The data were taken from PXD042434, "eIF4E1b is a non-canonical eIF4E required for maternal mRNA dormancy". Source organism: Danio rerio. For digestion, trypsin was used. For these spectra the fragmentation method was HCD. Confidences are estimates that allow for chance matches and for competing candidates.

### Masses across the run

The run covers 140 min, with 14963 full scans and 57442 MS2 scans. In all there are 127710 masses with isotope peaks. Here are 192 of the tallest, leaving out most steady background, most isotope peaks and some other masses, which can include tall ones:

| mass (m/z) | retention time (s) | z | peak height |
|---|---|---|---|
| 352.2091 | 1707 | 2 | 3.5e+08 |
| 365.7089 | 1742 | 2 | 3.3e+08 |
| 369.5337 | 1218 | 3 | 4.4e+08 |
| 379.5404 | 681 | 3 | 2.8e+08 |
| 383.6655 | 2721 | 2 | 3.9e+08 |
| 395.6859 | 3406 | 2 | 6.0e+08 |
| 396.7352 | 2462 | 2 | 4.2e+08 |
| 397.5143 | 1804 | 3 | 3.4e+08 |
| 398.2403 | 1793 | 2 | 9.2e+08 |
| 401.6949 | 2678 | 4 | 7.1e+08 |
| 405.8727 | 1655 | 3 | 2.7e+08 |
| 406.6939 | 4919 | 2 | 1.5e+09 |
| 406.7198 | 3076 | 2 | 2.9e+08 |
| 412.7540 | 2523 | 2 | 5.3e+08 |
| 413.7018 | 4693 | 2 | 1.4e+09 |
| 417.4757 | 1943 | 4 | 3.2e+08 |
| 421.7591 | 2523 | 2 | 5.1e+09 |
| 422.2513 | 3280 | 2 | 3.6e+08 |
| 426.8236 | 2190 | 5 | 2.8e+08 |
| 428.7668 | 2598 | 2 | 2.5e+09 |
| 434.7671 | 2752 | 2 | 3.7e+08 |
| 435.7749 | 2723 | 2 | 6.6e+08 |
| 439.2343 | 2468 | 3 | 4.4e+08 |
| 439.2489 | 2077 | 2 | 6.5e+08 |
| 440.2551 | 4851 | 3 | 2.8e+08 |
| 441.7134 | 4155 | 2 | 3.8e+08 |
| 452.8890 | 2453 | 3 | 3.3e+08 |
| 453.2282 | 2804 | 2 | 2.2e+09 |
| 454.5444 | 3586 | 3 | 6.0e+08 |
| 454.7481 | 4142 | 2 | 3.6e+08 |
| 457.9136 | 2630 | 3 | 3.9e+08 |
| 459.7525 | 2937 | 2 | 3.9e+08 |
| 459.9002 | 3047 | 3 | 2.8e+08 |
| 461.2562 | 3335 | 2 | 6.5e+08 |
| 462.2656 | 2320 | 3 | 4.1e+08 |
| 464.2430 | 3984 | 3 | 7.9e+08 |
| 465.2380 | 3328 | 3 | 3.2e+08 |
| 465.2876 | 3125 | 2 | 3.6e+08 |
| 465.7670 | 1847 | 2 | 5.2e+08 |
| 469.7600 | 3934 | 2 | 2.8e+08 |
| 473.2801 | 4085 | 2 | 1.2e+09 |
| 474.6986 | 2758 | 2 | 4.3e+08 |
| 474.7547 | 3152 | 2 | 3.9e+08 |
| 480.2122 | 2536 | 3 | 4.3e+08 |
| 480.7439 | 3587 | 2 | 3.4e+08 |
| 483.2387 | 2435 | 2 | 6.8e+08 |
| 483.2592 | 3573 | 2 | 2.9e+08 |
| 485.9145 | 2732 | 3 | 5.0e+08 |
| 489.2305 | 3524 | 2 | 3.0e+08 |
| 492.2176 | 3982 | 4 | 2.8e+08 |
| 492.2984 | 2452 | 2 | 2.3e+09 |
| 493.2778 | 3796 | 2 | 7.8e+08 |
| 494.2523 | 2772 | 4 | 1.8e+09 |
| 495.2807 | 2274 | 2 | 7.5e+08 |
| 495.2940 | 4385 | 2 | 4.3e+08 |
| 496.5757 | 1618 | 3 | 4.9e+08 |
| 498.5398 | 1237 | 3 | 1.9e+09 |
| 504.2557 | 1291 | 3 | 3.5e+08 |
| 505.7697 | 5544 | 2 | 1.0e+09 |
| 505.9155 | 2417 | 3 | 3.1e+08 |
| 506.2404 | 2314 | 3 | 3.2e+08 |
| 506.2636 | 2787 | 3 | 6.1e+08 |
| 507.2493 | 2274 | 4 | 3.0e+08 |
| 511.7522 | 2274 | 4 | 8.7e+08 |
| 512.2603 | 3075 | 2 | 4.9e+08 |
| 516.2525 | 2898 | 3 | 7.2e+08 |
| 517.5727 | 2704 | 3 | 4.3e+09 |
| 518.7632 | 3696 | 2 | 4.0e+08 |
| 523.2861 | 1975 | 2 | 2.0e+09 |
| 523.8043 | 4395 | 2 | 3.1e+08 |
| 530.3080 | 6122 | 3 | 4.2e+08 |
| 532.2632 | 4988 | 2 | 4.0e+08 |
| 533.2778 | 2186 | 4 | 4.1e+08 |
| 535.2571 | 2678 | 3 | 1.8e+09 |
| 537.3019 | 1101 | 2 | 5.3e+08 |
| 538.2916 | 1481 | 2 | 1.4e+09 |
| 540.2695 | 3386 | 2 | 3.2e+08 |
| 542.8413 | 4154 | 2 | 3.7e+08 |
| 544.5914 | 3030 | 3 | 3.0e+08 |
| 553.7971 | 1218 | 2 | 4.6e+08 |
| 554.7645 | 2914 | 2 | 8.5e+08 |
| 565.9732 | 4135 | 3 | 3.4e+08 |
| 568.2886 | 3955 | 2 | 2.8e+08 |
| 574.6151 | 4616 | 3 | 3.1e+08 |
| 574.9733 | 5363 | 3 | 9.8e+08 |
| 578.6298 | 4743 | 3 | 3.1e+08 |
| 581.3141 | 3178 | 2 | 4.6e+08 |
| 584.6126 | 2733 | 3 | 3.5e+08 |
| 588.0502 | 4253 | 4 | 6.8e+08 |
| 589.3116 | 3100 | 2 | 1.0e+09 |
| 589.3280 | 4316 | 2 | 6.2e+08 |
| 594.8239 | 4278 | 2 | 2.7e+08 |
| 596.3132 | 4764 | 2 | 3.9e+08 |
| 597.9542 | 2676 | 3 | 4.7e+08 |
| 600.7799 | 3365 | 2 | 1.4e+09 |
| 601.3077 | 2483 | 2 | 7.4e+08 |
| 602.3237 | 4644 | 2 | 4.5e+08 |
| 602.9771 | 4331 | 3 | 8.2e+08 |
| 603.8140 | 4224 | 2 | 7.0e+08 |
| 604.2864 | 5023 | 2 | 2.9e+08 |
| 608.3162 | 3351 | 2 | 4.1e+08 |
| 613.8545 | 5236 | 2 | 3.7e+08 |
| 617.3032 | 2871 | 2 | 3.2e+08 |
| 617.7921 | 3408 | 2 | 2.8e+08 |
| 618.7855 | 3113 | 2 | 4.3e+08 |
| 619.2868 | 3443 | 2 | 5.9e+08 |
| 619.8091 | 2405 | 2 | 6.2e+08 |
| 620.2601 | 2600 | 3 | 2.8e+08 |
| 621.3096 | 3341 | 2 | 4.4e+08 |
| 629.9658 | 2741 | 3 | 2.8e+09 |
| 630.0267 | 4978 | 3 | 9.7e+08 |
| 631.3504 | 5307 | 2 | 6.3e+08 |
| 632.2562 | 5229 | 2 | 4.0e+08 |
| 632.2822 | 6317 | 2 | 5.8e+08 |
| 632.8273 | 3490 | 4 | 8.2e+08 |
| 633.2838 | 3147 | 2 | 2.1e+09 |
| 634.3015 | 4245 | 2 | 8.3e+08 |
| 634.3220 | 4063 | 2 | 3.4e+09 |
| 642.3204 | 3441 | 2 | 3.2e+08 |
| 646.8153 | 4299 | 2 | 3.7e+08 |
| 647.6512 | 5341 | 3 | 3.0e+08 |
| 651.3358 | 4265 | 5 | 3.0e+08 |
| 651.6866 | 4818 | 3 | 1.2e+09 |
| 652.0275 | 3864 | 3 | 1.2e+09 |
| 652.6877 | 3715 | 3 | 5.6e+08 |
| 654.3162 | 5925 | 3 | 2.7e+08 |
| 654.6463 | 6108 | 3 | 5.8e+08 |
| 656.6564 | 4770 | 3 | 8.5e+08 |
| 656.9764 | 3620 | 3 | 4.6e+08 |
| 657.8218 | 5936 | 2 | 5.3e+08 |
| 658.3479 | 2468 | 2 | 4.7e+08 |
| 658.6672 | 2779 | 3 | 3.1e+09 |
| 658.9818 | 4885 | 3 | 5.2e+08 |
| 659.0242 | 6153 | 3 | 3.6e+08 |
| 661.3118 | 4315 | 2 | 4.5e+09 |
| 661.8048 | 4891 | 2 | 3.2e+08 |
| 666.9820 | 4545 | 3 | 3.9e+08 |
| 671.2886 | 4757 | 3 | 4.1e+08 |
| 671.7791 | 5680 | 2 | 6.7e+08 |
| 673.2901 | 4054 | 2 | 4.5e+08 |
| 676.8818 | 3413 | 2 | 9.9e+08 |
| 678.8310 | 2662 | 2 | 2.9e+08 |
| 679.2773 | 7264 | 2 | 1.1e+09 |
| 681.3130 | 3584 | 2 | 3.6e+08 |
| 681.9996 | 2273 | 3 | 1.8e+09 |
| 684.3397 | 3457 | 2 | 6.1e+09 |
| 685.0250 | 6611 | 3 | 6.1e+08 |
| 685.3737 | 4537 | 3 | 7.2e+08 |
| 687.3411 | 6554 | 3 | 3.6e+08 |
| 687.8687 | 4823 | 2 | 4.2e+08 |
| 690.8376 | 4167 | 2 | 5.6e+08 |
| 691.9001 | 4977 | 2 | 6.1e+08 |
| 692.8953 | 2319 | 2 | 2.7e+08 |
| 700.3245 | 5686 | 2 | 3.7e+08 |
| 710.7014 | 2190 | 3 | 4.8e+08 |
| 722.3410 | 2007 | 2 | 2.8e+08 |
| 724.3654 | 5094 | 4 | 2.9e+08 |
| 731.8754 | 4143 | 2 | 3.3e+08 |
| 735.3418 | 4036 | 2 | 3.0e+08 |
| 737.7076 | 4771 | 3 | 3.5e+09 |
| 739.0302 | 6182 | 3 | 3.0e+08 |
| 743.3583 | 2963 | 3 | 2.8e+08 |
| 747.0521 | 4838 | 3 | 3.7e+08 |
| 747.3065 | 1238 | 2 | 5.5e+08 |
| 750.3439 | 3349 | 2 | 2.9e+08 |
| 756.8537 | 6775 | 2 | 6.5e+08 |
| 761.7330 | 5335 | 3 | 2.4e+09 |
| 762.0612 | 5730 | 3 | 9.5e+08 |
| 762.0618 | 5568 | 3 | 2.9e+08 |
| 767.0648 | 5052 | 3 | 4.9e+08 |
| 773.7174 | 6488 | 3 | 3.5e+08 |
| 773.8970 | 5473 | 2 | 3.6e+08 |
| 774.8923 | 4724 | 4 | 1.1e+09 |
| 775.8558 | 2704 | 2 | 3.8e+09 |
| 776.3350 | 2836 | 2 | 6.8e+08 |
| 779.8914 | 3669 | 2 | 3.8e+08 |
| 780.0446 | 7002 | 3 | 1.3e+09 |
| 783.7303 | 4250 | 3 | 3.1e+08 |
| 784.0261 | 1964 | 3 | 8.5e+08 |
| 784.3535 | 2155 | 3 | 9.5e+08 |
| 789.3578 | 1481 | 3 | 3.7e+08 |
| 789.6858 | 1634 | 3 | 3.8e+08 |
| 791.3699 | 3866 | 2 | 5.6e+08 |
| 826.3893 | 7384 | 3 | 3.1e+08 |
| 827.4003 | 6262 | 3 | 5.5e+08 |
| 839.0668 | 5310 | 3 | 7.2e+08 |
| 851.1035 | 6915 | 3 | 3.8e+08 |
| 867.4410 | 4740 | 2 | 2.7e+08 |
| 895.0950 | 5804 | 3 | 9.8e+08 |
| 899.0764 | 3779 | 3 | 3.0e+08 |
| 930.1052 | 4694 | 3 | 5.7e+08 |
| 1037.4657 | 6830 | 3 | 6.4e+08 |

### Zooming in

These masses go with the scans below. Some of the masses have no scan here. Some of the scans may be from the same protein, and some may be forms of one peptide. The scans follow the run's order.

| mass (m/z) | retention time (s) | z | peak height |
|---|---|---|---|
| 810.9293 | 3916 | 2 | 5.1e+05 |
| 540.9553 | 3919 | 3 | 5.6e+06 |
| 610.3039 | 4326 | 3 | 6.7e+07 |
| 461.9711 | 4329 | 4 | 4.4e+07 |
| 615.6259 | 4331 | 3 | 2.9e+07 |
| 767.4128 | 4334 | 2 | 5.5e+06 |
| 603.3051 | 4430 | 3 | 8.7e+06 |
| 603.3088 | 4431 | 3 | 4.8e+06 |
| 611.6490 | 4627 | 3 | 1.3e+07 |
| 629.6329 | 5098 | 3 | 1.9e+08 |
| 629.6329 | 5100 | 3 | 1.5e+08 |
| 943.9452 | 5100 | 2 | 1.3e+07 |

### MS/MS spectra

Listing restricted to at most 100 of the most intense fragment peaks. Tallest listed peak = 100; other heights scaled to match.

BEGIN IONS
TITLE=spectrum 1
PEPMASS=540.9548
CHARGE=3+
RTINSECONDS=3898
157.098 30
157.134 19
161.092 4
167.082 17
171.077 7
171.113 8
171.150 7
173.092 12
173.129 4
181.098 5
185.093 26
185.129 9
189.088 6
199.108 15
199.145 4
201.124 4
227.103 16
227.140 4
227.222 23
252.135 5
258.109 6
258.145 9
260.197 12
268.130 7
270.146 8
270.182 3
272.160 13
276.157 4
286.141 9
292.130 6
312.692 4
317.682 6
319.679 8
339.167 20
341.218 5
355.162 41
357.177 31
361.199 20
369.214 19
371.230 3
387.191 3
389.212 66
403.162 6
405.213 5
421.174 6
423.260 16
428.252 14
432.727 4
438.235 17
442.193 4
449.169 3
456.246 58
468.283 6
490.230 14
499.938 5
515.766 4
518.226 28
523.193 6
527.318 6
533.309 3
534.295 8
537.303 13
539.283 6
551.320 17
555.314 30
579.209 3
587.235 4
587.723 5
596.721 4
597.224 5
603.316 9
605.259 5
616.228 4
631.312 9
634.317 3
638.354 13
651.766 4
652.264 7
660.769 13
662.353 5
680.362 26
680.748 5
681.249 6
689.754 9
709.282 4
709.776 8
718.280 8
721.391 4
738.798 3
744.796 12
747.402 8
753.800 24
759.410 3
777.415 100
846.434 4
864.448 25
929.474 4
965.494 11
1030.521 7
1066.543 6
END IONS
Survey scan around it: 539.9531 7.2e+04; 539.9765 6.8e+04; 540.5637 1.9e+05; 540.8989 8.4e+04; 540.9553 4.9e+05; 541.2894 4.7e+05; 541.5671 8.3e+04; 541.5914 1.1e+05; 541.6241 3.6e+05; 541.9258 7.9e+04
Proposed peptide: SPTAVVTTSPEQYIK 0.99
From: Eukaryotic translation initiation factor 4E family member 1c isoform X1 (eif4e1c, A0AC58H109)
Peak identities: 157.098 [a2], 161.092 [internal-TS-CO], 167.082 [b2-H2O], 171.077 [internal-TS-H2O], 171.113 [internal-AV], 171.150 [internal-VV-CO], 173.092 [internal-TA], 173.129 [internal-VT-CO], 181.098 [internal-PT-H2O], 185.093 [b2], 189.088 [internal-TS], 199.108 [internal-PT], 199.145 [internal-VV], 201.124 [internal-VT], 227.103 [internal-PE], 252.135 [internal-PTA-H2O], 258.109 [internal-EQ], 258.145 [a3], 260.197 [y2], 268.130 [b3-H2O], 270.146 [internal-PTA], 270.182 [internal-AVV], 272.160 [internal-TAV], 286.141 [b3], 292.130 [internal-QY], 339.167 [b4-H2O], 355.162 [internal-PEQ], 357.177 [b4], 369.214 [internal-PTAV], 371.230 [internal-TAVV], 387.191 [internal-TTSP], 389.212 [y6++], 403.162 [internal-EQY-H2O], 405.213 [internal-QYI], 421.174 [internal-EQY], 423.260 [y3], 428.252 [a5], 432.727 [y7++], 438.235 [b5-H2O], 442.193 [internal-SPEQ], 456.246 [b5], 468.283 [internal-PTAVV], 518.226 [internal-PEQY], 527.318 [a6], 533.309 [y4-H2O], 534.295 [y4-NH3], 537.303 [b6-H2O], 551.320 [y4], 555.314 [b6], 631.312 [internal-PEQYI], 638.354 [b7-H2O], 662.353 [y5-H2O], 680.362 [y5], 759.410 [y6-H2O], 777.415 [y6], 846.434 [y7-H2O], 864.448 [y7], 965.494 [y8], 1066.543 [y9]

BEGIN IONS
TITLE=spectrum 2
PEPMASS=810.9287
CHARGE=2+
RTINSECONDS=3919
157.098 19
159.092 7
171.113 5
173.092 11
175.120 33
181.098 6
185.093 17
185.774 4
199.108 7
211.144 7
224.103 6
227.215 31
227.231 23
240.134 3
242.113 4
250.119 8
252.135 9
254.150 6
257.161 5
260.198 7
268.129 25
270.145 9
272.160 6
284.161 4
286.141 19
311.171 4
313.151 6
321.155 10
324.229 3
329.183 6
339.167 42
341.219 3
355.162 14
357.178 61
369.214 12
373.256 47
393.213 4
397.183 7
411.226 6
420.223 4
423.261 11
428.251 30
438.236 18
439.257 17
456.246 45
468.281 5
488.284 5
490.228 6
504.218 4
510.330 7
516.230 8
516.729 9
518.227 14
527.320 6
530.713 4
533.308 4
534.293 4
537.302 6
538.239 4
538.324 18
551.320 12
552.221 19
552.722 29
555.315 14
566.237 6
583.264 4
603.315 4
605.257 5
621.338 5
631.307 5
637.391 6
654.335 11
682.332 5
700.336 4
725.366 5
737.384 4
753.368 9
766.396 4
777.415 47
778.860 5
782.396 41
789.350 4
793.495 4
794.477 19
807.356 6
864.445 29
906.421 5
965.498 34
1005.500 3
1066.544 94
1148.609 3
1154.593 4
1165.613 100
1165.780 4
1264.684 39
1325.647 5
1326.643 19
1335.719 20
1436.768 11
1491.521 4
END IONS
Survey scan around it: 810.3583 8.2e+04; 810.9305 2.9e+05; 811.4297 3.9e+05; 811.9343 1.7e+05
Same neutral mass as scan 1, in a different charge state and at about the same time. The peaks in common include that scan's b6, y2, y3, y4, y6, y7, y8 and y9.
Proposed peptide: SPTAVVTTSPEQYIK 0.99
From: Eukaryotic translation initiation factor 4E family member 1c isoform X1 (eif4e1c, A0AC58H109)
Peak identities: 157.098 [a2], 171.113 [internal-AV], 173.092 [internal-TA], 181.098 [internal-PT-H2O], 185.093 [b2], 199.108 [internal-PT], 252.135 [internal-PTA-H2O], 254.150 [internal-TAV-H2O], 260.198 [y2], 268.129 [b3-H2O], 270.145 [internal-PTA], 272.160 [internal-TAV], 286.141 [b3], 329.183 [a4], 339.167 [b4-H2O], 355.162 [internal-PEQ], 357.178 [b4], 369.214 [internal-PTAV], 423.261 [y3], 428.251 [a5], 438.236 [b5-H2O], 456.246 [b5], 468.281 [internal-PTAVV], 518.227 [internal-PEQY], 527.320 [a6], 533.308 [y4-H2O], 534.293 [y4-NH3], 537.302 [b6-H2O], 551.320 [y4], 555.315 [b6], 631.307 [internal-PEQYI], 777.415 [y6], 864.445 [y7], 965.498 [y8], 1066.544 [y9], 1165.613 [y10], 1264.684 [y11], 1335.719 [y12], 1436.768 [y13]

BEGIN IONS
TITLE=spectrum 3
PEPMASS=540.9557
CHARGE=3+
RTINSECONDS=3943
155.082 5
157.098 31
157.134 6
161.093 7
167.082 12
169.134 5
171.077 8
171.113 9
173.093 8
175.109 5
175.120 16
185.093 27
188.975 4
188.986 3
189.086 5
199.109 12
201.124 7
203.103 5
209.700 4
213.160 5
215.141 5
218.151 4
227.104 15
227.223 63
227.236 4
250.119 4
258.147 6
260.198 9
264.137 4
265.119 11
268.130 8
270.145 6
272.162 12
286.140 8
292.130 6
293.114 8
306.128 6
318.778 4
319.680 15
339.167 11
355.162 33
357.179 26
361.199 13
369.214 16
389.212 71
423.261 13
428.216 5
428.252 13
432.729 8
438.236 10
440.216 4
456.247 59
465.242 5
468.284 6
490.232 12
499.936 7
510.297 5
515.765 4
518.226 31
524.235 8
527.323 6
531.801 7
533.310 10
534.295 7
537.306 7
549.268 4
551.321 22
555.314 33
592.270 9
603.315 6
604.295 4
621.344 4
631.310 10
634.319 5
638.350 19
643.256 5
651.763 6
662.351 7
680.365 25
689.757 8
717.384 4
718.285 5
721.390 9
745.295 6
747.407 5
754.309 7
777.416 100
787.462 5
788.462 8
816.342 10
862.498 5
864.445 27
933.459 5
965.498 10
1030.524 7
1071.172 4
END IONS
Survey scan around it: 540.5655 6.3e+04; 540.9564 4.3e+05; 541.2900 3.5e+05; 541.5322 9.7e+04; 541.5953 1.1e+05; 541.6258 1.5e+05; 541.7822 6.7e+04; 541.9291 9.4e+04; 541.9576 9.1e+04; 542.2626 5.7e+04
Same neutral mass as scan 2, in a different charge state and at about the same time. The peaks in common include scan 2's b5, b6, y2, y3, y4, y6, y7 and y8.
Proposed peptide: SPTAVVTTSPEQYIK 0.99
From: Eukaryotic translation initiation factor 4E family member 1c isoform X1 (eif4e1c, A0AC58H109)
Peak identities: 155.082 [internal-TA-H2O], 157.098 [a2], 161.093 [internal-TS-CO], 167.082 [b2-H2O], 171.077 [internal-TS-H2O], 171.113 [internal-AV], 173.093 [internal-TA], 175.109 [internal-TT-CO], 185.093 [b2], 189.086 [internal-TS], 199.109 [internal-PT], 201.124 [internal-VT], 203.103 [internal-TT], 227.104 [internal-PE], 258.147 [a3], 260.198 [y2], 264.137 [internal-QY-CO], 268.130 [b3-H2O], 270.145 [internal-PTA], 272.162 [internal-TAV], 286.140 [b3], 292.130 [internal-QY], 339.167 [b4-H2O], 355.162 [internal-PEQ], 357.179 [b4], 369.214 [internal-PTAV], 389.212 [y6++], 423.261 [y3], 428.252 [a5], 432.729 [y7++], 438.236 [b5-H2O], 456.247 [b5], 468.284 [internal-PTAVV], 518.226 [internal-PEQY], 527.323 [a6], 533.310 [y4-H2O], 534.295 [y4-NH3], 537.306 [b6-H2O], 551.321 [y4], 555.314 [b6], 631.310 [internal-PEQYI], 638.350 [b7-H2O], 662.351 [y5-H2O], 680.365 [y5], 777.416 [y6], 864.445 [y7], 965.498 [y8]

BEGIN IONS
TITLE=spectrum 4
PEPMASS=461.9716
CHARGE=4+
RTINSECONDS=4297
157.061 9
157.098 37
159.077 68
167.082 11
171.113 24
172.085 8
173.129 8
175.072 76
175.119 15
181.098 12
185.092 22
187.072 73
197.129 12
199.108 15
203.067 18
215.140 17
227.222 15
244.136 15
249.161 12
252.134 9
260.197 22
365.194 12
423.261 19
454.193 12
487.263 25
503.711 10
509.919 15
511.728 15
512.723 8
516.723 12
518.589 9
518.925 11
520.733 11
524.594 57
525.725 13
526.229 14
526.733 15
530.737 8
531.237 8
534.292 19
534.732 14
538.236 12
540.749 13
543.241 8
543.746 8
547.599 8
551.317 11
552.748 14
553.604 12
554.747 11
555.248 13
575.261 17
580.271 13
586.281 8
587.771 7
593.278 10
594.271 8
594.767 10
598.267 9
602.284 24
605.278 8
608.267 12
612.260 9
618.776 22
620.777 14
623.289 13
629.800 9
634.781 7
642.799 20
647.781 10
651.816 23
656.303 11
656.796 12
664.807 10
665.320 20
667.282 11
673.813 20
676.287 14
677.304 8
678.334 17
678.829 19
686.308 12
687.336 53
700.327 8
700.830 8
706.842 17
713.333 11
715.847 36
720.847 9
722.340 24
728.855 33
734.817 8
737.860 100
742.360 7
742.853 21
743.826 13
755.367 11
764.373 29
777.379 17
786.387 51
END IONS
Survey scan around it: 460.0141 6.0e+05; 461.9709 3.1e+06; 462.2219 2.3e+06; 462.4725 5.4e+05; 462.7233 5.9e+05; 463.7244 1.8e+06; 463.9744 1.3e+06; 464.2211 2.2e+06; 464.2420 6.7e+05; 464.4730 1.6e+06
Compared with scan 3, this peptide measures about 224.01 Da heavier. The peaks in common include scan 3's y2, y3 and y4.
Proposed peptide: ADSPTAVVTTSPEQYIK with a calcium ion in place of two protons (+37.947 Da) (unlocalised) 0.90
From: Eukaryotic translation initiation factor 4E family member 1c isoform X1 (eif4e1c, A0AC58H109)
Peak identities: 159.077 [a2], 187.072 [b2], 260.197 [y2], 423.261 [y3], 454.193 [b5-H2O], 534.292 [y4-NH3], 543.241 [b6], 543.746 [y9-H2O++], 551.317 [y4], 552.748 [y9++], 593.278 [y10-H2O++], 602.284 [y10++], 651.816 [y11++], 678.334 [y12-H2O++], 678.829 [y12-NH3++], 687.336 [y12++], 728.855 [y13-H2O++], 737.860 [y13++], 777.379 [y14-H2O++], 786.387 [y14++]

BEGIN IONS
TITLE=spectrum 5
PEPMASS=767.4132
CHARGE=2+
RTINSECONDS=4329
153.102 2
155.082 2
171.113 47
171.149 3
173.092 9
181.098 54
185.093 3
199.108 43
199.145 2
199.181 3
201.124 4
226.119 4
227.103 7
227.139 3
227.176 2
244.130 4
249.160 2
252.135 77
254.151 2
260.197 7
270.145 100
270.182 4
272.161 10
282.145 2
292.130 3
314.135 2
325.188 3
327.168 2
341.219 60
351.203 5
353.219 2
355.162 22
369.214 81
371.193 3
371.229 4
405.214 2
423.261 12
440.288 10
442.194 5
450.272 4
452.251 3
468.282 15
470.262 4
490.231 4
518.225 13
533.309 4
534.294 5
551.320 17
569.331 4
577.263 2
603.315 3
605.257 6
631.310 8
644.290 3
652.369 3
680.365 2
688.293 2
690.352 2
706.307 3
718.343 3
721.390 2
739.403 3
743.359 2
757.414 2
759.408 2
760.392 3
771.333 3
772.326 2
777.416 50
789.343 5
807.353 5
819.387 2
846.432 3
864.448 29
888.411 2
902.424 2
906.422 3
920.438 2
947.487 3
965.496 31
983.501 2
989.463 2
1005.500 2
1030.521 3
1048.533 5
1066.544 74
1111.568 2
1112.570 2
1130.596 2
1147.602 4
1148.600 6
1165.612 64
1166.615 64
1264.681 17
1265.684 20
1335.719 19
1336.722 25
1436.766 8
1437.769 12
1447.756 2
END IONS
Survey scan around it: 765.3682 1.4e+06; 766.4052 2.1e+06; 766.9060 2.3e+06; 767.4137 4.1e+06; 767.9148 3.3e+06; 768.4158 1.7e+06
Relative to scan 1, the neutral mass is about 87.03 Da lighter. The peaks in common include that scan's y2, y3, y4, y5, y6, y7, y8 and y9. Moved by the same mass: that scan's b3 to 199.108 (b2 here), b4 to 270.145 (b3 here), b5 to 369.214 (b4 here), b6 to 468.282 (b5 here).
Proposed peptide: PTAVVTTSPEQYIK 0.99
From: Eukaryotic translation initiation factor 4E family member 1c isoform X1 (eif4e1c, A0AC58H109)
Peak identities: 155.082 [internal-TA-H2O], 171.113 [a2], 171.149 [internal-VV-CO], 173.092 [internal-TA], 181.098 [b2-H2O], 185.093 [internal-SP], 199.108 [b2], 199.145 [internal-VV], 201.124 [internal-VT], 227.103 [internal-PE], 252.135 [b3-H2O], 254.151 [internal-TAV-H2O], 260.197 [y2], 270.145 [b3], 270.182 [internal-AVV], 272.161 [internal-TAV], 292.130 [internal-QY], 314.135 [internal-SPE], 341.219 [a4], 351.203 [b4-H2O], 355.162 [internal-PEQ], 369.214 [b4], 371.229 [internal-TAVV], 405.214 [internal-QYI], 423.261 [y3], 440.288 [a5], 442.194 [internal-SPEQ], 450.272 [b5-H2O], 468.282 [b5], 518.225 [internal-PEQY], 533.309 [y4-H2O], 534.294 [y4-NH3], 551.320 [y4], 569.331 [b6], 631.310 [internal-PEQYI], 652.369 [b7-H2O], 680.365 [y5], 739.403 [b8-H2O], 757.414 [b8], 759.408 [y6-H2O], 760.392 [y6-NH3], 777.416 [y6], 846.432 [y7-H2O], 864.448 [y7], 947.487 [y8-H2O], 965.496 [y8], 983.501 [b10], 1048.533 [y9-H2O], 1066.544 [y9], 1111.568 [b11], 1112.570 [b11 isotope], 1147.602 [y10-H2O], 1148.600 [y10-H2O isotope], 1165.612 [y10], 1166.615 [y10 isotope], 1264.681 [y11], 1265.684 [y11 isotope], 1335.719 [y12], 1336.722 [y12 isotope], 1436.766 [y13], 1437.769 [y13 isotope]

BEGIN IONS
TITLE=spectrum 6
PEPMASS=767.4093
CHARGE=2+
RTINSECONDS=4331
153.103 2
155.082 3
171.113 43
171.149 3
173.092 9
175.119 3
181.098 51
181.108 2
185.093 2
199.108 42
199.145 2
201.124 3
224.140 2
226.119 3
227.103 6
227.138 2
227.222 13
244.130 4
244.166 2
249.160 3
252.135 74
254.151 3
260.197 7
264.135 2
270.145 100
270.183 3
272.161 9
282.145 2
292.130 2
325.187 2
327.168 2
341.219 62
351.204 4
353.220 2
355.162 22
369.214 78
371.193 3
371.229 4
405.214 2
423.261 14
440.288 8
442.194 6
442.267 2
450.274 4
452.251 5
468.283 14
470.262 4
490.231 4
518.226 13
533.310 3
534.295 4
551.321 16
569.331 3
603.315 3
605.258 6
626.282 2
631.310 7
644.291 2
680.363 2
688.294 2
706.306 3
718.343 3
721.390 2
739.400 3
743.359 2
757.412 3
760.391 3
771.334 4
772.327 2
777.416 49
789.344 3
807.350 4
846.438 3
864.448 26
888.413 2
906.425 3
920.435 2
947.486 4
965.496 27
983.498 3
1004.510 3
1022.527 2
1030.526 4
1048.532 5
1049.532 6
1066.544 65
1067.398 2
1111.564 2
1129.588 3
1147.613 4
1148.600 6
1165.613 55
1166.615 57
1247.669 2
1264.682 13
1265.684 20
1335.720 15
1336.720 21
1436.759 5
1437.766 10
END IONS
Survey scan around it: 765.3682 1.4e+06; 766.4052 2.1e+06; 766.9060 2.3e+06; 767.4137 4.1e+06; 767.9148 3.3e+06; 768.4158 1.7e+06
Same precursor as scan 5 and at about the same time. Recurring here: scan 5's y6, y7, y8, y9, y10, y11, y12 and y13.
Proposed peptide: PTAVVTTSPEQYIK 0.90
From: Eukaryotic translation initiation factor 4E family member 1c isoform X1 (eif4e1c, A0AC58H109)
Peak identities: 155.082 [internal-TA-H2O], 171.113 [a2], 171.149 [internal-VV-CO], 173.092 [internal-TA], 181.098 [b2-H2O], 185.093 [internal-SP], 199.108 [b2], 199.145 [internal-VV], 201.124 [internal-VT], 227.103 [internal-PE], 252.135 [b3-H2O], 254.151 [internal-TAV-H2O], 260.197 [y2], 264.135 [internal-QY-CO], 270.145 [b3], 270.183 [internal-AVV], 272.161 [internal-TAV], 292.130 [internal-QY], 341.219 [a4], 351.204 [b4-H2O], 355.162 [internal-PEQ], 369.214 [b4], 371.229 [internal-TAVV], 405.214 [internal-QYI], 423.261 [y3], 440.288 [a5], 442.194 [internal-SPEQ], 450.274 [b5-H2O], 468.283 [b5], 518.226 [internal-PEQY], 533.310 [y4-H2O], 534.295 [y4-NH3], 551.321 [y4], 569.331 [b6], 631.310 [internal-PEQYI], 680.363 [y5], 739.400 [b8-H2O], 757.412 [b8], 760.391 [y6-NH3], 777.416 [y6], 846.438 [y7-H2O], 864.448 [y7], 947.486 [y8-H2O], 965.496 [y8], 983.498 [b10], 1048.532 [y9-H2O], 1066.544 [y9], 1111.564 [b11], 1147.613 [y10-H2O], 1165.613 [y10], 1166.615 [y10 isotope], 1264.682 [y11], 1335.720 [y12], 1336.720 [y12 isotope], 1436.759 [y13]

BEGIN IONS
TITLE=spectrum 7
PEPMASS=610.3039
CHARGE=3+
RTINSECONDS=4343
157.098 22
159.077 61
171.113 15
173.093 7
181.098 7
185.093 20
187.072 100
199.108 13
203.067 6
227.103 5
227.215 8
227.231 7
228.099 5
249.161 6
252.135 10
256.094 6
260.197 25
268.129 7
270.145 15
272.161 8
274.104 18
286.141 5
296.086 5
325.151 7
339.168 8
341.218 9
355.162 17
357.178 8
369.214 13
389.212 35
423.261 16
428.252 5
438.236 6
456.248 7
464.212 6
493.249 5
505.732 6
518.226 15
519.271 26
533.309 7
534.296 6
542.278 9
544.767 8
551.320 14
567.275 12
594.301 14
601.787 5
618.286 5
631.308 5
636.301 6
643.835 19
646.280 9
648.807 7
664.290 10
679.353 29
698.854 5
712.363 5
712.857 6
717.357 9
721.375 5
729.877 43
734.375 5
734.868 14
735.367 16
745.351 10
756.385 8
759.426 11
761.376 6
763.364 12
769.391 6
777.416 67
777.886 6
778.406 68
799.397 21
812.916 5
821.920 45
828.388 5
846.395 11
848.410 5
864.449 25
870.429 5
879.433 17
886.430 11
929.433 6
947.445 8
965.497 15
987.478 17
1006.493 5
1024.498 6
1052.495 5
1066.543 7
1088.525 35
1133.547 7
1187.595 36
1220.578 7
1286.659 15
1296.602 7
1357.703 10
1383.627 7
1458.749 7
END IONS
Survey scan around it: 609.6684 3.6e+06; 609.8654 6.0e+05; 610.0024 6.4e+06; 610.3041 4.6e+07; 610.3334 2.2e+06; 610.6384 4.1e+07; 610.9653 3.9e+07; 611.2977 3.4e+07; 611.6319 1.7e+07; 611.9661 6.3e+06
Proposed peptide: unidentified

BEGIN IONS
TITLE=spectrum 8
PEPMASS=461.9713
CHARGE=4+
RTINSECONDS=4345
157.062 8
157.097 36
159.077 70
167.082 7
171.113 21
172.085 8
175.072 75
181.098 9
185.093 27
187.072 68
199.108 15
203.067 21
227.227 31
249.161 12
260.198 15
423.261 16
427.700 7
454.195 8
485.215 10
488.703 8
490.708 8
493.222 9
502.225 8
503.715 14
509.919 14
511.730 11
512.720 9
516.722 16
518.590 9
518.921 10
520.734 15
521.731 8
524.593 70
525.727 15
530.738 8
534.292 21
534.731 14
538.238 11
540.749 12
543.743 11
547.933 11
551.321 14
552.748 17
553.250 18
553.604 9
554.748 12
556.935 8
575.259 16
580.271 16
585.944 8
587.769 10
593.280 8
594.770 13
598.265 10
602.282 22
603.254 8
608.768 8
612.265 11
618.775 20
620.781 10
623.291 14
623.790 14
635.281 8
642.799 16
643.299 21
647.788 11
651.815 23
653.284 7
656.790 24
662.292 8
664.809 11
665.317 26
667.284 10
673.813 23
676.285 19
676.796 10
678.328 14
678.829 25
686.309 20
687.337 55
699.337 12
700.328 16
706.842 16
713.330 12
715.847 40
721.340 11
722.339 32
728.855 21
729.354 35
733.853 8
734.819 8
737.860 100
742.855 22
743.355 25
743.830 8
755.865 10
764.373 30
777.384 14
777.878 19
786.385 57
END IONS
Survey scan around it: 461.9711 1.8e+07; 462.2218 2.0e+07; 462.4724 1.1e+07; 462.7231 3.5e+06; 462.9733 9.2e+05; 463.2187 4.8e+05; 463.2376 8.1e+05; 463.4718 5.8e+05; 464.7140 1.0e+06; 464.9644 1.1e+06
Same precursor as scan 4. Recurring here: scan 4's y3, y4, y9++, y10++, y11++, y12++, y13++ and y14++.
Proposed peptide: ADSPTAVVTTSPEQYIK with a calcium ion in place of two protons (+37.947 Da); the site is not settled 0.90
From: Eukaryotic translation initiation factor 4E family member 1c isoform X1 (eif4e1c, A0AC58H109)
Peak identities: 159.077 [a2], 187.072 [b2], 260.198 [y2], 423.261 [y3], 454.195 [b5-H2O], 493.222 [y8-H2O++], 502.225 [y8++], 534.292 [y4-NH3], 543.743 [y9-H2O++], 551.321 [y4], 552.748 [y9++], 553.250 [y9++ isotope], 593.280 [y10-H2O++], 602.282 [y10++], 643.299 [y11-NH3++], 651.815 [y11++], 678.328 [y12-H2O++], 678.829 [y12-NH3++], 687.337 [y12++], 728.855 [y13-H2O++], 729.354 [y13-NH3++], 737.860 [y13++], 777.384 [y14-H2O++], 777.878 [y14-NH3++], 786.385 [y14++]

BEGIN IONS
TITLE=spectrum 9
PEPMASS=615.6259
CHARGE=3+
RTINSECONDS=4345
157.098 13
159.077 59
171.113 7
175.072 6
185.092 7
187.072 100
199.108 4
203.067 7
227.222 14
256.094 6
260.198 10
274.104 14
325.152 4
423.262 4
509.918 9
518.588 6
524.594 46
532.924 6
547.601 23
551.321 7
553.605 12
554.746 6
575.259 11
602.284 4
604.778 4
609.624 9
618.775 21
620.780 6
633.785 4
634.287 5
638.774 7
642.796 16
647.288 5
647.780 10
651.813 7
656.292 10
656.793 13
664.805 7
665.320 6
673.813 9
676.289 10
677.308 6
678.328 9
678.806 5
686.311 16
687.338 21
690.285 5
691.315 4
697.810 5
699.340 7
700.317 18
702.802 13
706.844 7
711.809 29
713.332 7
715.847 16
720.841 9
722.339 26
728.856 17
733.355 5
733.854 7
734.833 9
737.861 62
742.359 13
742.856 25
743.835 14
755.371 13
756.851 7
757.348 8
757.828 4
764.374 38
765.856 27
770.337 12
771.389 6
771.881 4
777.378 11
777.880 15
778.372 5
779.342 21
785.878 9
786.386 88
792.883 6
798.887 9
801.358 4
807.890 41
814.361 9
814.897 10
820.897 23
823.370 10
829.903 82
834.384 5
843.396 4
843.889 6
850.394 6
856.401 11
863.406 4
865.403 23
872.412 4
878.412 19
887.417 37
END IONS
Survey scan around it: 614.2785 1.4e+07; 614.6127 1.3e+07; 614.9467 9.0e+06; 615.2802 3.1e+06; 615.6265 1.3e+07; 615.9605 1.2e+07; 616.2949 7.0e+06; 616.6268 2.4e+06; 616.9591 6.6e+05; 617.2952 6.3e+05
Same neutral mass as scan 8, in a different charge state and at about the same time. Recurring here: that scan's y2, y3, y4, y10++, y11++, y12++, y13++ and y14++.
Proposed peptide: ADSPTAVVTTSPEQYIK plus a calcium ion in place of two protons (+37.947 Da), site not determined 0.90
From: Eukaryotic translation initiation factor 4E family member 1c isoform X1 (eif4e1c, A0AC58H109)
Peak identities: 157.098 [internal-SP-CO], 159.077 [a2], 171.113 [internal-AV], 175.072 [internal-DS-CO], 185.092 [internal-SP], 187.072 [b2], 199.108 [internal-PT], 203.067 [internal-DS], 256.094 [b3-H2O], 260.198 [y2], 274.104 [b3], 423.262 [y3], 524.594 [y14+++], 551.321 [y4], 553.605 [y15+++], 602.284 [y10++], 609.624 [parent-H2O+++], 651.813 [y11++], 678.328 [y12-H2O++], 687.338 [y12++], 728.856 [y13-H2O++], 737.861 [y13++], 777.378 [y14-H2O++], 777.880 [y14-NH3++], 786.386 [y14++], 820.897 [y15-H2O++], 829.903 [y15++], 878.412 [y16-H2O++], 887.417 [y16++]

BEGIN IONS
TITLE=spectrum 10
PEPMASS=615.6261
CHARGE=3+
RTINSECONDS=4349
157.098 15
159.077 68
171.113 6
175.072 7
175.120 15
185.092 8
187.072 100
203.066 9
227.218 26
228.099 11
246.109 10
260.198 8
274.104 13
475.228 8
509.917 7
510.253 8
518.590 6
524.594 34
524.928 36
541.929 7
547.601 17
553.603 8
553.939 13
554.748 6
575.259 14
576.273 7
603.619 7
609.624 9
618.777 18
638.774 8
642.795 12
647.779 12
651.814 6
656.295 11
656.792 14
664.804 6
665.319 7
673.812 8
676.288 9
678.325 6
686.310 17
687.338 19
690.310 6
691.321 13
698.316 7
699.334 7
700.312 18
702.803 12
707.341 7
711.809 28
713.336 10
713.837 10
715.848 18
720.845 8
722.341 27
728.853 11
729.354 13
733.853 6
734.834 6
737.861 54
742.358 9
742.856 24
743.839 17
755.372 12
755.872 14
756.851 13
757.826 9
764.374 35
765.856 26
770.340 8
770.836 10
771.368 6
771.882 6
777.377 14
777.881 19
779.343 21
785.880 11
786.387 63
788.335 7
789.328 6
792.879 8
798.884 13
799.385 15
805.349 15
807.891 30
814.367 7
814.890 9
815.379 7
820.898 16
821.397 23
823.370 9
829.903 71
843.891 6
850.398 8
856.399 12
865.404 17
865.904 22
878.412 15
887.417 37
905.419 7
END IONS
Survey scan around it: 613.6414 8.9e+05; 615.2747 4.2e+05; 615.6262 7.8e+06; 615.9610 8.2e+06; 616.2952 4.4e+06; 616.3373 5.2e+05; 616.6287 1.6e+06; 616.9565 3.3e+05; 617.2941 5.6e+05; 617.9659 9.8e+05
Same neutral mass and time as scan 8, whose b2, y2, y11++, y12++, y13++ and y14++ are here too. So this is probably the same peptide, though this scan can't settle it alone.
Proposed peptide: unassigned

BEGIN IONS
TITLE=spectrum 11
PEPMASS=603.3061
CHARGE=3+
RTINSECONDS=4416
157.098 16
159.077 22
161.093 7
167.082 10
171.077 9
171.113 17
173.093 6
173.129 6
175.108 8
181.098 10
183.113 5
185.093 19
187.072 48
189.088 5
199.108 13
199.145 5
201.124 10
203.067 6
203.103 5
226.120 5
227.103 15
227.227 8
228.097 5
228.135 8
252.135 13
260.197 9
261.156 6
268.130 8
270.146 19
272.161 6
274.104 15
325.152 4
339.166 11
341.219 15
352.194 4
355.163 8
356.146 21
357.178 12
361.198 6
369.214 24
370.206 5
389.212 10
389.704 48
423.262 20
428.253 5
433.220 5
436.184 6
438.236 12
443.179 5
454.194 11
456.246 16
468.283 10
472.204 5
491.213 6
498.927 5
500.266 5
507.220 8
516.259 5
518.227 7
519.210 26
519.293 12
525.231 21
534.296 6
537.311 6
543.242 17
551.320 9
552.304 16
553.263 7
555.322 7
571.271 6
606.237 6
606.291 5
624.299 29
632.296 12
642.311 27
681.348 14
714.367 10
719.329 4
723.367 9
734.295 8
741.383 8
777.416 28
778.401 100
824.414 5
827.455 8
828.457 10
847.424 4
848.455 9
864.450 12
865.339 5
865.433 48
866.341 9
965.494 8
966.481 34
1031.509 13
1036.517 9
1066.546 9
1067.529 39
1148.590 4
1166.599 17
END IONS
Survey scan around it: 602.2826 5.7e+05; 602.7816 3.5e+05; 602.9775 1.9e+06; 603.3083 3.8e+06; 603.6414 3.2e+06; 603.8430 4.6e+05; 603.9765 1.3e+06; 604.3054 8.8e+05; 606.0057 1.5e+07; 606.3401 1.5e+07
Relative to scan 9, this peptide measures about 36.96 Da lighter. Shared peaks include scan 9's b2, b3, y2 and y3.
Proposed peptide: ADSPTAVVTTSPEQ[Deamidated]YIK 0.98
From: Eukaryotic translation initiation factor 4E family member 1c isoform X1 (eif4e1c, A0AC58H109)
Peak identities: 157.098 [internal-SP-CO], 159.077 [a2], 161.093 [internal-TS-CO], 167.082 [internal-SP-H2O], 171.077 [internal-TS-H2O], 171.113 [internal-AV], 173.093 [internal-TA], 173.129 [internal-VT-CO], 175.108 [internal-TT-CO], 181.098 [internal-PT-H2O], 183.113 [internal-VT-H2O], 185.093 [internal-SP], 187.072 [b2], 189.088 [internal-TS], 199.108 [internal-PT], 199.145 [internal-VV], 201.124 [internal-VT], 203.067 [internal-DS], 203.103 [internal-TT], 227.103 [internal-PE], 252.135 [internal-PTA-H2O], 260.197 [y2], 270.146 [internal-PTA], 272.161 [internal-TAV], 274.104 [b3], 356.146 [internal-PEQ[Deamidated]], 357.178 [internal-SPTA], 369.214 [internal-PTAV], 389.704 [y6++], 423.262 [y3], 433.220 [y7++], 443.179 [internal-SPEQ[Deamidated]], 454.194 [b5-H2O], 468.283 [internal-PTAVV], 472.204 [b5], 519.210 [internal-PEQ[Deamidated]Y], 525.231 [b6-H2O], 534.296 [y4-H2O], 543.242 [b6], 552.304 [y4], 624.299 [b7-H2O], 632.296 [internal-PEQ[Deamidated]YI], 642.311 [b7], 681.348 [y5], 723.367 [b8-H2O], 741.383 [b8], 778.401 [y6], 824.414 [b9-H2O], 847.424 [y7-H2O], 865.433 [y7], 966.481 [y8], 1067.529 [y9], 1148.590 [y10-H2O], 1166.599 [y10]

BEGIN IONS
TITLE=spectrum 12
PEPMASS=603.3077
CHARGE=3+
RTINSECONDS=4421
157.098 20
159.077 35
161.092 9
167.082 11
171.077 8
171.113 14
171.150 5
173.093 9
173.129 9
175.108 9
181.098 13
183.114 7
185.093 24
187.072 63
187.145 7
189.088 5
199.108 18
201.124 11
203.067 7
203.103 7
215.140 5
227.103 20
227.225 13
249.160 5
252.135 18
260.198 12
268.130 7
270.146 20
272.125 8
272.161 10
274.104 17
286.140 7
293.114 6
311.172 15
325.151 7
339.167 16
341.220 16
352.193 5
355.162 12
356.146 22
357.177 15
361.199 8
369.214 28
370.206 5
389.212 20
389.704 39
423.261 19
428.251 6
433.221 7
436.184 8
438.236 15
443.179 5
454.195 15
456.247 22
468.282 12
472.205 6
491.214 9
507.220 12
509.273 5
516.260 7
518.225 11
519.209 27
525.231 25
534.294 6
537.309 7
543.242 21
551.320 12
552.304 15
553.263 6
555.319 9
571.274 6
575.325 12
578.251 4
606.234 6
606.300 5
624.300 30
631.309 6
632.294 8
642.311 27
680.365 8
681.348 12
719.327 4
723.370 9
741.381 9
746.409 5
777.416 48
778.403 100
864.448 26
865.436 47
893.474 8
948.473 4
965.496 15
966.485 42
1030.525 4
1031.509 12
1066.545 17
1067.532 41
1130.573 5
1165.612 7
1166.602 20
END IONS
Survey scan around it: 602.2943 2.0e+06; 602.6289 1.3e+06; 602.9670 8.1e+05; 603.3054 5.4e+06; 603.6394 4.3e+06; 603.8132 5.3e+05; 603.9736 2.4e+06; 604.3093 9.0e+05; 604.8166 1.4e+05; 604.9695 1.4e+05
The same precursor as scan 11 and at about the same time. Shared peaks include scan 11's y5, y6, y6++, y7, y7++, y8, y9 and y10.
Proposed peptide: ADSPTAVVTTSPEQ[Deamidated]YIK 0.95
From: Eukaryotic translation initiation factor 4E family member 1c isoform X1 (eif4e1c, A0AC58H109)
Peak identities: 157.098 [internal-SP-CO], 159.077 [a2], 161.092 [internal-TS-CO], 167.082 [internal-SP-H2O], 171.077 [internal-TS-H2O], 171.113 [internal-AV], 173.093 [internal-TA], 173.129 [internal-VT-CO], 175.108 [internal-TT-CO], 181.098 [internal-PT-H2O], 183.114 [internal-VT-H2O], 185.093 [internal-SP], 187.072 [b2], 189.088 [internal-TS], 199.108 [internal-PT], 201.124 [internal-VT], 203.067 [internal-DS], 203.103 [internal-TT], 227.103 [internal-PE], 252.135 [internal-PTA-H2O], 260.198 [y2], 268.130 [internal-SPT-H2O], 270.146 [internal-PTA], 272.161 [internal-TAV], 274.104 [b3], 286.140 [internal-SPT], 293.114 [internal-Q[Deamidated]Y], 356.146 [internal-PEQ[Deamidated]], 357.177 [internal-SPTA], 369.214 [internal-PTAV], 389.704 [y6++], 423.261 [y3], 433.221 [y7++], 443.179 [internal-SPEQ[Deamidated]], 454.195 [b5-H2O], 468.282 [internal-PTAVV], 472.205 [b5], 519.209 [internal-PEQ[Deamidated]Y], 525.231 [b6-H2O], 534.294 [y4-H2O], 543.242 [b6], 552.304 [y4], 624.300 [b7-H2O], 632.294 [internal-PEQ[Deamidated]YI], 642.311 [b7], 681.348 [y5], 723.370 [b8-H2O], 741.381 [b8], 778.403 [y6], 865.436 [y7], 948.473 [y8-H2O], 966.485 [y8], 1067.532 [y9], 1166.602 [y10]

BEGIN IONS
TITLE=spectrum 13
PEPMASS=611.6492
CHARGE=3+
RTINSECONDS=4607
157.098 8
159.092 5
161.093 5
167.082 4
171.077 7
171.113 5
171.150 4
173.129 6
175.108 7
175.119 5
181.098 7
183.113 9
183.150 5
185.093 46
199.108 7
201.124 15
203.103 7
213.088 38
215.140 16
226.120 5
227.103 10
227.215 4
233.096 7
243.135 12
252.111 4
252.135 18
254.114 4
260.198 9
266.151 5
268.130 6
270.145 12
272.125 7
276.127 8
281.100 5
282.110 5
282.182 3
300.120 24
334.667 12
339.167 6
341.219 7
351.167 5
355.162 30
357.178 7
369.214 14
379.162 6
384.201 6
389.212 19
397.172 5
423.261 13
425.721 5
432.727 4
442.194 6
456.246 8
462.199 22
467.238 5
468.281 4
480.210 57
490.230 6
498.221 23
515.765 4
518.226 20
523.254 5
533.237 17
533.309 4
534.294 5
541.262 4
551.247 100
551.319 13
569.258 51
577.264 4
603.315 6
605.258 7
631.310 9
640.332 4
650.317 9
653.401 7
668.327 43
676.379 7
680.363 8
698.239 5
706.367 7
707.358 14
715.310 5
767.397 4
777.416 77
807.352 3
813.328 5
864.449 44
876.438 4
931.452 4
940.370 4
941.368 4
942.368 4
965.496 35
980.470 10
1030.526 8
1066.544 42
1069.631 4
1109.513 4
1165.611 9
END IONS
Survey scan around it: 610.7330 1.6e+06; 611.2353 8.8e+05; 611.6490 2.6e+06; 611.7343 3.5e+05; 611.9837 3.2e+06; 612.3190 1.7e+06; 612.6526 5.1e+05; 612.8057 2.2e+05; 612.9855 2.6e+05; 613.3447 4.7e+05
Compared with scan 9, this peptide measures about 11.93 Da lighter. Shared peaks include scan 9's y2, y3 and y4.
Proposed peptide: [Delta:H(2)C(2)]-ADSPTAVVTTSPEQYIK 0.90
From: Eukaryotic translation initiation factor 4E family member 1c isoform X1 (eif4e1c, A0AC58H109)
Peak identities: 171.113 [internal-AV], 173.129 [internal-VT-CO], 175.108 [internal-TT-CO], 181.098 [internal-PT-H2O], 183.113 [internal-VT-H2O], 185.093 [a2], 199.108 [internal-PT], 201.124 [internal-VT], 203.103 [internal-TT], 213.088 [b2], 227.103 [internal-PE], 252.135 [internal-PTA-H2O], 260.198 [y2], 270.145 [internal-PTA], 272.125 [a3], 282.110 [b3-H2O], 300.120 [b3], 355.162 [internal-PEQ], 357.178 [internal-SPTA], 369.214 [internal-PTAV], 379.162 [b4-H2O], 389.212 [y6++], 397.172 [b4], 423.261 [y3], 432.727 [y7++], 442.194 [internal-SPEQ], 468.281 [internal-PTAVV], 480.210 [b5-H2O], 498.221 [b5], 518.226 [internal-PEQY], 533.309 [y4-H2O], 534.294 [y4-NH3], 541.262 [a6], 551.247 [b6-H2O], 551.319 [y4], 569.258 [b6], 631.310 [internal-PEQYI], 640.332 [a7], 650.317 [b7-H2O], 668.327 [b7], 680.363 [y5], 767.397 [b8], 777.416 [y6], 864.449 [y7], 965.496 [y8], 1066.544 [y9], 1165.611 [y10]

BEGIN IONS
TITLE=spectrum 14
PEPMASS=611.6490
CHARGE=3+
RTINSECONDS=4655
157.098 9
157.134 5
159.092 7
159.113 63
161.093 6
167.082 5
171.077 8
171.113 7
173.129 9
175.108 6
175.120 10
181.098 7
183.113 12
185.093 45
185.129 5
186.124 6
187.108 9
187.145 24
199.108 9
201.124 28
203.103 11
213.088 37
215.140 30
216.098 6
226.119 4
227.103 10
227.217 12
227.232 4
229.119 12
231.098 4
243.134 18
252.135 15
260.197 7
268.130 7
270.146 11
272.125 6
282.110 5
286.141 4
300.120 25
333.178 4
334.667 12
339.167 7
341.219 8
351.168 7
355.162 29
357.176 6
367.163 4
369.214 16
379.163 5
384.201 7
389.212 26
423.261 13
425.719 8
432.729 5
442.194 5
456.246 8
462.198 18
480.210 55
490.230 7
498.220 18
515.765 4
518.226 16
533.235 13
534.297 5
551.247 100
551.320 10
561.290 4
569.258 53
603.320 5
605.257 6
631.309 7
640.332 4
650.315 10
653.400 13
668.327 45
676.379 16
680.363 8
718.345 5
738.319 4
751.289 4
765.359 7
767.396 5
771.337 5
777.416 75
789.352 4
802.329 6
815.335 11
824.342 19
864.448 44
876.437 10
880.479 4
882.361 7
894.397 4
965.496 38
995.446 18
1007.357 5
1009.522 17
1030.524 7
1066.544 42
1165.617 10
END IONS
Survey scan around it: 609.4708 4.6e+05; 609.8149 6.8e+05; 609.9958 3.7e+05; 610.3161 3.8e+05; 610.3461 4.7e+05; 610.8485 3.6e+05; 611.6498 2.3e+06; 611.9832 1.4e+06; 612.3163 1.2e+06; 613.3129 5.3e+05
Same precursor as scan 13. Recurring here: scan 13's y5, y6, y6++, y7, y7++, y8, y9 and y10.
Proposed peptide: [Delta:H(2)C(2)]-ADSPTAVVTTSPEQYIK 0.85
From: Eukaryotic translation initiation factor 4E family member 1c isoform X1 (eif4e1c, A0AC58H109)
Peak identities: 171.113 [internal-AV], 173.129 [internal-VT-CO], 175.108 [internal-TT-CO], 181.098 [internal-PT-H2O], 183.113 [internal-VT-H2O], 185.093 [a2], 199.108 [internal-PT], 201.124 [internal-VT], 203.103 [internal-TT], 213.088 [b2], 227.103 [internal-PE], 252.135 [internal-PTA-H2O], 260.197 [y2], 268.130 [internal-SPT-H2O], 270.146 [internal-PTA], 272.125 [a3], 282.110 [b3-H2O], 286.141 [internal-SPT], 300.120 [b3], 355.162 [internal-PEQ], 357.176 [internal-SPTA], 369.214 [internal-PTAV], 379.163 [b4-H2O], 389.212 [y6++], 423.261 [y3], 432.729 [y7++], 442.194 [internal-SPEQ], 480.210 [b5-H2O], 498.220 [b5], 518.226 [internal-PEQY], 534.297 [y4-NH3], 551.247 [b6-H2O], 551.320 [y4], 569.258 [b6], 631.309 [internal-PEQYI], 640.332 [a7], 650.315 [b7-H2O], 668.327 [b7], 680.363 [y5], 767.396 [b8], 777.416 [y6], 864.448 [y7], 965.496 [y8], 1066.544 [y9], 1165.617 [y10]

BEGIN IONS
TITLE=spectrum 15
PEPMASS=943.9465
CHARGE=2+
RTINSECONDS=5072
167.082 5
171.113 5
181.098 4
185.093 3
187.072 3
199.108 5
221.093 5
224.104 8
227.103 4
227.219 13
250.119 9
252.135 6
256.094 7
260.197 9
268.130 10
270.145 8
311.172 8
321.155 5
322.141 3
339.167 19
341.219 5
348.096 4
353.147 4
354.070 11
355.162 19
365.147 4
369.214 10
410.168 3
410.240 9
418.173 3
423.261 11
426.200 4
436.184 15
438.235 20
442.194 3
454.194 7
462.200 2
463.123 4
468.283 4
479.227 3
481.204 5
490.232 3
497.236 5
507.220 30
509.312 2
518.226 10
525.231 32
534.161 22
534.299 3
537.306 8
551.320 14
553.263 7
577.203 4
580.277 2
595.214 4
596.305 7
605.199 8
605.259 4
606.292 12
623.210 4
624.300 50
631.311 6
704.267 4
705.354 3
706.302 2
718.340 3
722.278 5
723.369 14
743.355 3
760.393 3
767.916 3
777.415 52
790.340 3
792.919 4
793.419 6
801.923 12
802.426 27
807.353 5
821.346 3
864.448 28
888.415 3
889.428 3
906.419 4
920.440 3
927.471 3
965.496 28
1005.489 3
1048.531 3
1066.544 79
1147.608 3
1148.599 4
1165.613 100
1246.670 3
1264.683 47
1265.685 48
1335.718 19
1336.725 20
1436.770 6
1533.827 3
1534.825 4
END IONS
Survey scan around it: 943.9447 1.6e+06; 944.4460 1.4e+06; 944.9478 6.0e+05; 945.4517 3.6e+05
Relative to scan 4, the neutral mass is about 42.02 Da heavier. The peaks in common include that scan's b2, y2, y3 and y4.
Proposed peptide: ADS[Phospho]PTAVVTTSPEQYIK 0.99
From: Eukaryotic translation initiation factor 4E family member 1c isoform X1 (eif4e1c, A0AC58H109)
Peak identities: 167.082 [internal-SP-H2O], 171.113 [internal-AV], 181.098 [internal-PT-H2O], 185.093 [internal-SP], 187.072 [b2], 199.108 [internal-PT], 227.103 [internal-PE], 252.135 [internal-PTA-H2O], 256.094 [b3-H3PO4], 260.197 [y2], 270.145 [internal-PTA], 353.147 [b4-H3PO4], 354.070 [b3], 355.162 [internal-PEQ], 369.214 [internal-PTAV], 423.261 [y3], 442.194 [internal-SPEQ], 454.194 [b5-H3PO4], 468.283 [internal-PTAVV], 518.226 [internal-PEQY], 525.231 [b6-H3PO4], 534.161 [b5-H2O], 551.320 [y4], 595.214 [a6], 605.199 [b6-H2O], 623.210 [b6], 624.300 [b7-H3PO4], 631.311 [internal-PEQYI], 704.267 [b7-H2O], 722.278 [b7], 723.369 [b8-H3PO4], 760.393 [y6-NH3], 777.415 [y6], 801.923 [y15-H3PO4++], 821.346 [b8], 864.448 [y7], 965.496 [y8], 1048.531 [y9-H2O], 1066.544 [y9], 1147.608 [y10-H2O], 1165.613 [y10], 1246.670 [y11-H2O], 1264.683 [y11], 1265.685 [y11 isotope], 1335.718 [y12], 1336.725 [y12 isotope], 1436.770 [y13], 1533.827 [y14], 1534.825 [y14 isotope]

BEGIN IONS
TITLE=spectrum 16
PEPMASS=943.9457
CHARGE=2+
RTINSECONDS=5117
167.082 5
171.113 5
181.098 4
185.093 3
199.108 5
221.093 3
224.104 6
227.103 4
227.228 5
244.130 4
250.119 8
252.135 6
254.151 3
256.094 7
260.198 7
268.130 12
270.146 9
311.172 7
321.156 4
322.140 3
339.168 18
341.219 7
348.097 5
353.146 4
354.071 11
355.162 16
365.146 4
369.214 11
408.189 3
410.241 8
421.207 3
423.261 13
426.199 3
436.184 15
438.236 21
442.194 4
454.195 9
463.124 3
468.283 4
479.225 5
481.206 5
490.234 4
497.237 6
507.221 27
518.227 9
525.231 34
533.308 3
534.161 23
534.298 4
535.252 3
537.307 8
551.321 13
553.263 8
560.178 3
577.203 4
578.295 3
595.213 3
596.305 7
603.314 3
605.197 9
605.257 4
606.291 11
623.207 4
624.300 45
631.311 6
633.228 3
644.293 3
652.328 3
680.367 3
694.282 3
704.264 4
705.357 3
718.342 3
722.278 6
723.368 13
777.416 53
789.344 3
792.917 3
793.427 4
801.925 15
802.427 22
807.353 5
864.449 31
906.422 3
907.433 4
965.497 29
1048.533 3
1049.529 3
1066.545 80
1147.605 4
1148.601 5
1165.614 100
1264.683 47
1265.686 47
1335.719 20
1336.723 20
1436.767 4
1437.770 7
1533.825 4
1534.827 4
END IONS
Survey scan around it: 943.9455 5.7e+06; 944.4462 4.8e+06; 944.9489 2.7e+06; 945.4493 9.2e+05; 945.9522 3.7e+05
The same precursor as scan 15. The peaks in common include scan 15's y7, y8, y9, y10, y11, y12, y13 and y14.
Proposed peptide: ADS[Phospho]PTAVVTTSPEQYIK 0.99
From: Eukaryotic translation initiation factor 4E family member 1c isoform X1 (eif4e1c, A0AC58H109)
Peak identities: 167.082 [internal-SP-H2O], 171.113 [internal-AV], 181.098 [internal-PT-H2O], 185.093 [internal-SP], 199.108 [internal-PT], 227.103 [internal-PE], 252.135 [internal-PTA-H2O], 256.094 [b3-H3PO4], 260.198 [y2], 270.146 [internal-PTA], 353.146 [b4-H3PO4], 354.071 [b3], 355.162 [internal-PEQ], 369.214 [internal-PTAV], 423.261 [y3], 442.194 [internal-SPEQ], 454.195 [b5-H3PO4], 468.283 [internal-PTAVV], 518.227 [internal-PEQY], 525.231 [b6-H3PO4], 533.308 [y4-H2O], 534.161 [b5-H2O], 534.298 [y4-NH3], 551.321 [y4], 595.213 [a6], 605.197 [b6-H2O], 623.207 [b6], 624.300 [b7-H3PO4], 631.311 [internal-PEQYI], 680.367 [y5], 694.282 [a7], 704.264 [b7-H2O], 722.278 [b7], 723.368 [b8-H3PO4], 777.416 [y6], 801.925 [y15-H3PO4++], 802.427 [y15-H3PO4++ isotope], 864.449 [y7], 965.497 [y8], 1048.533 [y9-H2O], 1049.529 [y9-H2O isotope], 1066.545 [y9], 1147.605 [y10-H2O], 1148.601 [y10-H2O isotope], 1165.614 [y10], 1264.683 [y11], 1265.686 [y11 isotope], 1335.719 [y12], 1336.723 [y12 isotope], 1436.767 [y13], 1437.770 [y13 isotope], 1533.825 [y14], 1534.827 [y14 isotope]

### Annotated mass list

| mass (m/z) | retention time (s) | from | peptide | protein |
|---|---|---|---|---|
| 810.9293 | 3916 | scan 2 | SPTAVVTTSPEQYIK | eif4e1c |
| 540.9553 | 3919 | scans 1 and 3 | SPTAVVTTSPEQYIK | eif4e1c |
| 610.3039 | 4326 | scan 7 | unassigned | - |
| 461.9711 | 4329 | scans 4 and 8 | ADSPTAVVTTSPEQYIK with a calcium ion in place of two protons (+37.947 Da) (unlocalised) | eif4e1c |
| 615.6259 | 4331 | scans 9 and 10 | ADSPTAVVTTSPEQYIK with a calcium ion in place of two protons (+37.947 Da) (unlocalised) | eif4e1c |
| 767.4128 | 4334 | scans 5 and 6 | PTAVVTTSPEQYIK | eif4e1c |
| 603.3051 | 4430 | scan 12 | ADSPTAVVTTSPEQ[Deamidated]YIK | eif4e1c |
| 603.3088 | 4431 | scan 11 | ADSPTAVVTTSPEQ[Deamidated]YIK | eif4e1c |
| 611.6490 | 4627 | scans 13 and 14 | [Delta:H(2)C(2)]-ADSPTAVVTTSPEQYIK | eif4e1c |
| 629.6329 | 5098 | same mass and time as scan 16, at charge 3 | ADS[Phospho]PTAVVTTSPEQYIK | eif4e1c |
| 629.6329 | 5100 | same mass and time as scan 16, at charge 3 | ADS[Phospho]PTAVVTTSPEQYIK | eif4e1c |
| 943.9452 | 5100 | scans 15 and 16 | ADS[Phospho]PTAVVTTSPEQYIK | eif4e1c |

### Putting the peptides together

- Scans 1, 2, 3, 4, 5, 6, 8, 9, 11, 12, 13, 14, 15 and 16: 3 peptides of Eukaryotic translation initiation factor 4E family member 1c isoform X1 (eif4e1c, A0AC58H109). These scans cover residues 33-49 of its 264 residues.